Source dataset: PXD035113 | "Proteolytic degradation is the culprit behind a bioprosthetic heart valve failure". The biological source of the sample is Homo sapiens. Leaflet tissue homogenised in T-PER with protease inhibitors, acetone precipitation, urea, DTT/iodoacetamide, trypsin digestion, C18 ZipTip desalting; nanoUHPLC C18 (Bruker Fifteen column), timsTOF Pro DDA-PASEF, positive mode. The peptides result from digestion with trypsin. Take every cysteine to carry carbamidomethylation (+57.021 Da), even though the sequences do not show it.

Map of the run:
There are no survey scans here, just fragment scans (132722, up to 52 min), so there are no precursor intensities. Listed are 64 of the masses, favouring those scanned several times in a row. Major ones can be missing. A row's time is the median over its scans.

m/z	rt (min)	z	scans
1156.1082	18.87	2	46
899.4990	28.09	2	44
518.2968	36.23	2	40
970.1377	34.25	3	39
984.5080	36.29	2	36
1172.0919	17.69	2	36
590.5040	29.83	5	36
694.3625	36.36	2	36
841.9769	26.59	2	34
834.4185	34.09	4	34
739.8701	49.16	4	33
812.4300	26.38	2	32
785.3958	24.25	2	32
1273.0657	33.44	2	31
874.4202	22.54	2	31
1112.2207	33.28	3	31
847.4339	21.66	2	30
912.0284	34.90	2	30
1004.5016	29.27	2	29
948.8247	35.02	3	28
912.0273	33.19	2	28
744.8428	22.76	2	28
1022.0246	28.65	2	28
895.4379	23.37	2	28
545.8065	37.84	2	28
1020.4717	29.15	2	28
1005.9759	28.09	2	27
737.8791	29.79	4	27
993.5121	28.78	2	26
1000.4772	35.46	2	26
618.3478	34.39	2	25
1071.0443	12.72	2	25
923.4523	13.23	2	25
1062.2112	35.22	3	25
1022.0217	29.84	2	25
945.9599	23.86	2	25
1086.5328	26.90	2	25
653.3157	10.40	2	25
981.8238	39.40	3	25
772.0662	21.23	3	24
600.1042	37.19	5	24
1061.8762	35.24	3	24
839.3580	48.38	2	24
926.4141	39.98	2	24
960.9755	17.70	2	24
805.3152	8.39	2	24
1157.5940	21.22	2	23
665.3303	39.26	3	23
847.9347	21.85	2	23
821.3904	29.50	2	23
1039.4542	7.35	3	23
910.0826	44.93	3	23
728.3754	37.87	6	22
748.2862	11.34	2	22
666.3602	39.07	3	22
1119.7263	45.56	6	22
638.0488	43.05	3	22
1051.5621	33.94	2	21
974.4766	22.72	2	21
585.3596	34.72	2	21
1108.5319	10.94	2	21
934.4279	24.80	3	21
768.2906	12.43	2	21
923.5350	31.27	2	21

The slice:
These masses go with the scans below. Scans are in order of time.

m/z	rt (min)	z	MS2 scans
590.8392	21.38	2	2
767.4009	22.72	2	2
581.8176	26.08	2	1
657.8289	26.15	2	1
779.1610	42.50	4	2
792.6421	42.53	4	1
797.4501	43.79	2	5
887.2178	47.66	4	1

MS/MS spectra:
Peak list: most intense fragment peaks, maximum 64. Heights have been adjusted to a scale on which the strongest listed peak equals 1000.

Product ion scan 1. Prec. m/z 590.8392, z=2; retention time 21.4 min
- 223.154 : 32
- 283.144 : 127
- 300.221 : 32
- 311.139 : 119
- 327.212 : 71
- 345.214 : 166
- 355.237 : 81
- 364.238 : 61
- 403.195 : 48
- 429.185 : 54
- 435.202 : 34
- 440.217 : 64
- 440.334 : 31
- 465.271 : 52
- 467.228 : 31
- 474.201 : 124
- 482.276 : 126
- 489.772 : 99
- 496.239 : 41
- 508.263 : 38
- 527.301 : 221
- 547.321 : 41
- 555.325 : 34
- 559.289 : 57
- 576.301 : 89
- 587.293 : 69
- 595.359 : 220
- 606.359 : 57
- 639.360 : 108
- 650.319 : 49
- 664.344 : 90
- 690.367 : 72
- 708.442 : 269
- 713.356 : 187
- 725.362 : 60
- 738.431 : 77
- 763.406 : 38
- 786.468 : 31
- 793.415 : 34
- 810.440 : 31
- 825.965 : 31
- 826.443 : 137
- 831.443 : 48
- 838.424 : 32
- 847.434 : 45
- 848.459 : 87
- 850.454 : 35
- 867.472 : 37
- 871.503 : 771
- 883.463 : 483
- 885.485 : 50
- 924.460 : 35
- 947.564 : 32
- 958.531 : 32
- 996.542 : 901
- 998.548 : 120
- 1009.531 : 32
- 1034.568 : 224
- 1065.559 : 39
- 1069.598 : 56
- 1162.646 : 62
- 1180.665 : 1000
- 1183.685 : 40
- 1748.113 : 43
Ion assignments:
b4	355.24
b9-H2O++	465.27
y9-H2O++	489.77
y10++	555.33
y5	576.30
y6	713.36
y7	826.44
b8-NH3	831.44
b8	848.46
y8	883.46
y9	996.54
b10	1034.57
p	1180.67
Best candidate: AILGIHNEVSK 0.99

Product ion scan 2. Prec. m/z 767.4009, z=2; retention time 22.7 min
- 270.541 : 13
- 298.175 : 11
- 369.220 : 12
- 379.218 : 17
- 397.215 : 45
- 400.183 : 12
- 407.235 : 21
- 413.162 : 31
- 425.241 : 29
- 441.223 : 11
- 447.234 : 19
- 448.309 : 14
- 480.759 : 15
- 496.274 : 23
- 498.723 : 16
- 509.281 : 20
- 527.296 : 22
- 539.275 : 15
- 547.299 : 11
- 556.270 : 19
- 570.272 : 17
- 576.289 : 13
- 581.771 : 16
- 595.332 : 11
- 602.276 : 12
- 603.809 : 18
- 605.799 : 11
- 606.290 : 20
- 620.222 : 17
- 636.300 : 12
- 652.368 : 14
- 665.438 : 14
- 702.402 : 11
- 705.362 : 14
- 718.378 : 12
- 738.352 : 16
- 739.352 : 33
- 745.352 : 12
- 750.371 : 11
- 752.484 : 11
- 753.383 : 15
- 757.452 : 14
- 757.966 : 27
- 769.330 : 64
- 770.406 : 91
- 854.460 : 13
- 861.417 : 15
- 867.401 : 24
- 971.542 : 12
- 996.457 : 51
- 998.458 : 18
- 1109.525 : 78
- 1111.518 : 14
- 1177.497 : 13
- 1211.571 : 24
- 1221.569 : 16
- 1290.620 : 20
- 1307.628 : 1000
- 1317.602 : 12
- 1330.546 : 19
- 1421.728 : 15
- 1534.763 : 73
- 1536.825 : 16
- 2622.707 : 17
Ion assignments:
y3	447.23
y7++	498.72
b10-H2O++	603.81
y9++	605.80
y5	738.35
y6	867.40
y7	996.46
y8	1109.53
y10-NH3	1290.62
y10	1307.63
Best candidate: IIPTLEEYQHYK 0.99

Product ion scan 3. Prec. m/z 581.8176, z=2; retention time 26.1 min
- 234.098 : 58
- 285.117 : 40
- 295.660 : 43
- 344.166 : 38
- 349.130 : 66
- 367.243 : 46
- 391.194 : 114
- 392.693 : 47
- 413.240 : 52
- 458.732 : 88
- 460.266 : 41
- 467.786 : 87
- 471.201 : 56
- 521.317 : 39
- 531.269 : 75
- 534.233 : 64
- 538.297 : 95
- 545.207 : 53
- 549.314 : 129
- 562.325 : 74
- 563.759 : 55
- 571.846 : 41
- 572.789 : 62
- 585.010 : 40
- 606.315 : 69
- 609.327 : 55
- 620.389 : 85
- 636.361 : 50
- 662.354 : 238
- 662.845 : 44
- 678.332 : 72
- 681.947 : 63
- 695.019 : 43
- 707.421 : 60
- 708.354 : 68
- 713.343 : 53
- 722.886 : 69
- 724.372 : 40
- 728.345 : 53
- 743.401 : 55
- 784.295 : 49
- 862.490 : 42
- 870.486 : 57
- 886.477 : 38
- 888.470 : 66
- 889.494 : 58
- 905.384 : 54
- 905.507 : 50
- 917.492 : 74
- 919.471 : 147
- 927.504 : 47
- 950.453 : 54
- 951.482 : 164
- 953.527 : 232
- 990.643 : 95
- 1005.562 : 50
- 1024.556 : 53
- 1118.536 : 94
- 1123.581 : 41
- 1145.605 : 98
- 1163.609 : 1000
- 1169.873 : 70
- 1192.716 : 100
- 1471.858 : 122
Ion assignments: none
Best candidate: unidentified

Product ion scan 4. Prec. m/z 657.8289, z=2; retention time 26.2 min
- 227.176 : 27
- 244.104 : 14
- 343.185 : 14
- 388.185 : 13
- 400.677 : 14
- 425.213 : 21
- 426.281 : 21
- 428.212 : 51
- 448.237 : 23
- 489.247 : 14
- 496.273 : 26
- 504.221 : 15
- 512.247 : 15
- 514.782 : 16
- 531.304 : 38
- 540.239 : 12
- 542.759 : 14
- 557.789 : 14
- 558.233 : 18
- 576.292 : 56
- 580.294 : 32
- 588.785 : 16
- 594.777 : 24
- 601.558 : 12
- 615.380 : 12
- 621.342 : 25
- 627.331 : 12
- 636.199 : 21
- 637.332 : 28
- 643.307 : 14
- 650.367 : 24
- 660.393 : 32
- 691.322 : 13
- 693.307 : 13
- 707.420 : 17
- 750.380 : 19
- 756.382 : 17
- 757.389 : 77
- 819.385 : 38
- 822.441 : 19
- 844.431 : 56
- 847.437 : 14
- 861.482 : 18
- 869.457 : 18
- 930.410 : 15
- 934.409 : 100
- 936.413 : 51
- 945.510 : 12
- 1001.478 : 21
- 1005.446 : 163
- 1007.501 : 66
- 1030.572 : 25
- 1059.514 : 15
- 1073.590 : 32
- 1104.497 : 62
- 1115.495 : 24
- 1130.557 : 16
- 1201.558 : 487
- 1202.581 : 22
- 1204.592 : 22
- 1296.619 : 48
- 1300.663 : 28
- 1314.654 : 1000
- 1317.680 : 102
Ion assignments:
y3	448.24
b5	496.27
y4	576.29
y5	691.32
y6	819.39
y7	934.41
y8	1005.45
y9	1104.50
y10	1201.56
p	1314.65
Best candidate: LPVADQDQCIR 0.99

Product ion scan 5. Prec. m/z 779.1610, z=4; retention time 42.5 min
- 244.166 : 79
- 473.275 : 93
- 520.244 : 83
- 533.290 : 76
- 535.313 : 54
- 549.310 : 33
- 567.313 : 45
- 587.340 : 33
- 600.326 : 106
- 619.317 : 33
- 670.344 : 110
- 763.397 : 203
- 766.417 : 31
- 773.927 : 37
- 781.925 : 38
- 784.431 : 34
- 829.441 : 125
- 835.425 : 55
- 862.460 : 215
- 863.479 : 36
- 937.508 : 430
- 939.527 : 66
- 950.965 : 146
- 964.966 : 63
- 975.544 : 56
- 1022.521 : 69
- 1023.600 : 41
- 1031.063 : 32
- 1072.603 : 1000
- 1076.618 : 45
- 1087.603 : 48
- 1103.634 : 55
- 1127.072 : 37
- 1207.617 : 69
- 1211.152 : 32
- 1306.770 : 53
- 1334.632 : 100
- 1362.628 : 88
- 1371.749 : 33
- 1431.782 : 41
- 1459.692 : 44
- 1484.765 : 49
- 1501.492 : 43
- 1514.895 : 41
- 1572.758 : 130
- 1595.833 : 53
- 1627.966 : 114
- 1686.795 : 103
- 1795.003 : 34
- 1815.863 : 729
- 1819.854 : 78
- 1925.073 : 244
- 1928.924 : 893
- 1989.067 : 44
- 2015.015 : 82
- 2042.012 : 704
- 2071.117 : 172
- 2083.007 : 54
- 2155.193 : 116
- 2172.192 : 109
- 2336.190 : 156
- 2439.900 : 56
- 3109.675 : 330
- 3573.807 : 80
Ion assignments:
y2	244.17
PLVY internal	473.28
PLNEL internal	567.31
y5	600.33
y6	763.40
b7	835.43
y7	862.46
b16++	964.97
y8	975.54
y9	1072.60
a11	1334.63
b11	1362.63
b12	1459.69
b13	1572.76
b14	1686.80
b15	1815.86
b16	1928.92
b17	2042.01
Best candidate: FRVVSMDENFHPLNELIPLVYIQDPK 0.99

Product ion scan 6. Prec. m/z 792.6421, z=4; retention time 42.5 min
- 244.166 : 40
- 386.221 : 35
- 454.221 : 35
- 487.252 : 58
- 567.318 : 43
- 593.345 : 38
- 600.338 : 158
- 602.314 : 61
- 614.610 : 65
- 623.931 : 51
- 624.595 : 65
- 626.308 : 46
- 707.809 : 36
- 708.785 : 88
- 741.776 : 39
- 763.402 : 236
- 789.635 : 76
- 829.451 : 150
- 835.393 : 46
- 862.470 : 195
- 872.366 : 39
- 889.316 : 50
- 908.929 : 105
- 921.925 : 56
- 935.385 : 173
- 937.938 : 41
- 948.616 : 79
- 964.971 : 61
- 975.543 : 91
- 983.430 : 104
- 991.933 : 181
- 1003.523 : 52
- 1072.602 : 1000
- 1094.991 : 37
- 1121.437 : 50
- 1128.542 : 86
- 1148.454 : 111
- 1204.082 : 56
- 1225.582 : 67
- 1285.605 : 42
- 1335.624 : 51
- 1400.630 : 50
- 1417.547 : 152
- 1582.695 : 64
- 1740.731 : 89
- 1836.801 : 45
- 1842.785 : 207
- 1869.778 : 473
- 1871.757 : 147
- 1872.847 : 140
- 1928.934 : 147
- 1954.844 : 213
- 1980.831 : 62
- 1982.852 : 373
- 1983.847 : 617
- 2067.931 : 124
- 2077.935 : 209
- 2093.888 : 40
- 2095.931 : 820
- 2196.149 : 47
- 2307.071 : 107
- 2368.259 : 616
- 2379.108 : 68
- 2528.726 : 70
Ion assignments:
y2	244.17
b3-NH3	386.22
y4	487.25
y10++	593.35
y5	600.34
b15+++	623.93
b11++	708.79
y6	763.40
y7	862.47
b15++	935.39
y8	975.54
b16-NH3++	983.43
b16++	991.93
y9	1072.60
b14	1740.73
b15	1869.78
b16	1982.85
b16 13C	1983.85
b17-H2O	2077.94
b17	2095.93
Best candidate: FRVVSM[+15.9949]DENFHPLNELIPLVYIQDPK, carrying a calcium ion in place of two protons (+37.947 Da) at an undetermined site 0.35; or something unlisted 0.65

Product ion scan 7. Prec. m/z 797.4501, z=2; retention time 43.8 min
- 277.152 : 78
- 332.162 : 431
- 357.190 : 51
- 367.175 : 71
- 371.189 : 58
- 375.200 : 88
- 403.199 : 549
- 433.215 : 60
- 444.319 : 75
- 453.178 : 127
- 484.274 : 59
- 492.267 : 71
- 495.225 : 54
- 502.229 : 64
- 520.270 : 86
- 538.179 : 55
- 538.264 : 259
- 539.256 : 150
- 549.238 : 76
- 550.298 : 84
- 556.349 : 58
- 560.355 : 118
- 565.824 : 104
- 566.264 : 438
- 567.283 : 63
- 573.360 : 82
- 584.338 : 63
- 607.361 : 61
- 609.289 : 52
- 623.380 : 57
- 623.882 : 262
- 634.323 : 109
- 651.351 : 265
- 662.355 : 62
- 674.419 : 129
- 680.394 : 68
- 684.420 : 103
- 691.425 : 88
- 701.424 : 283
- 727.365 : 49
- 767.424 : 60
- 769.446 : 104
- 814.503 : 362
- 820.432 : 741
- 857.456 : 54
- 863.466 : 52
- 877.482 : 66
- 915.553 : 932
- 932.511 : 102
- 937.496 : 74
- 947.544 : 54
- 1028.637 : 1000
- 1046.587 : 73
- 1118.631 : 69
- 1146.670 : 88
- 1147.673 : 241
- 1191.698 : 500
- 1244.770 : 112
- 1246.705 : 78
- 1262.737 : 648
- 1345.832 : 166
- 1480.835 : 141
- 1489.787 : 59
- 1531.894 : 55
Ion assignments:
b2	332.16
a3	375.20
b3	403.20
y4	444.32
W[+31.9898]AY internal	453.18
IQEL internal	484.27
a4	538.26
b4	566.26
y5	573.36
y6	701.42
y7	814.50
y8	915.55
y9	1028.64
y10	1191.70
y11	1262.74
Best candidate: LW[+31.9898]AYLTIQELLAK 0.90

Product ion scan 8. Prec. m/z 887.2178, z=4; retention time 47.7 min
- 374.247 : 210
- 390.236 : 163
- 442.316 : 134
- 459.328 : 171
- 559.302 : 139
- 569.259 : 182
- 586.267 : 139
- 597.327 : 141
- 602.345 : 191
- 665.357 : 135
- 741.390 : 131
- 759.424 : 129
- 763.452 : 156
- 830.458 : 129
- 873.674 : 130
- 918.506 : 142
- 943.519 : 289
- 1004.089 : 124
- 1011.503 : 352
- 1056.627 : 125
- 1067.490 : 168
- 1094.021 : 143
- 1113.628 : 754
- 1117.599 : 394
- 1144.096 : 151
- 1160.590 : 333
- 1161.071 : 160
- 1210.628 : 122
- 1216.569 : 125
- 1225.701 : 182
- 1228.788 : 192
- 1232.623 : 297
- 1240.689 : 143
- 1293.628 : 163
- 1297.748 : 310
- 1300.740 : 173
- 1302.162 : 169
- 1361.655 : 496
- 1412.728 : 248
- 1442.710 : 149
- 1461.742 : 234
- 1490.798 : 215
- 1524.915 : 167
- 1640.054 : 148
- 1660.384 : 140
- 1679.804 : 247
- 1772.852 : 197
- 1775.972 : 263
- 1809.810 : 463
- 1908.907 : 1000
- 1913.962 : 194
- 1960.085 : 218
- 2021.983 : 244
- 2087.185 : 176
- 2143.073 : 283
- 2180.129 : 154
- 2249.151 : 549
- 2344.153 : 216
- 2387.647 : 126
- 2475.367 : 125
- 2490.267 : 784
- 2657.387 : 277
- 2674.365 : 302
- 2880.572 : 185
Ion assignments:
b3	374.25
y10++	559.30
b10	943.52
y18++	1011.50
b11	1056.63
b12	1113.63
y10	1117.60
y21++	1160.59
y11	1232.62
b14	1297.75
y24++	1302.16
y12	1361.66
y13-H2O	1442.71
y16	1809.81
y17	1908.91
y18	2021.98
y20	2249.15
y23	2490.27
y25-NH3	2657.39
y25	2674.37
Best candidate: ILFLGAGEAALGIANLIVMSMVEN[+0.9840]GLSEQEAQKK 0.90

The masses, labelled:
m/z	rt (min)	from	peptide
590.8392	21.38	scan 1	AILGIHNEVSK
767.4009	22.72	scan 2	IIPTLEEYQHYK
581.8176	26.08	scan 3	unassigned
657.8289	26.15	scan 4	LPVADQDQCIR
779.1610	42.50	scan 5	FRVVSMDENFHPLNELIPLVYIQDPK
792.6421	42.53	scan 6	FRVVSM[+15.9949]DENFHPLNELIPLVYIQDPK + a calcium ion in place of two protons (+37.947 Da) (site open) (only a guess)
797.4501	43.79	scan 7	LW[+31.9898]AYLTIQELLAK
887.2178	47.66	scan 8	ILFLGAGEAALGIANLIVMSMVEN[+0.9840]GLSEQEAQKK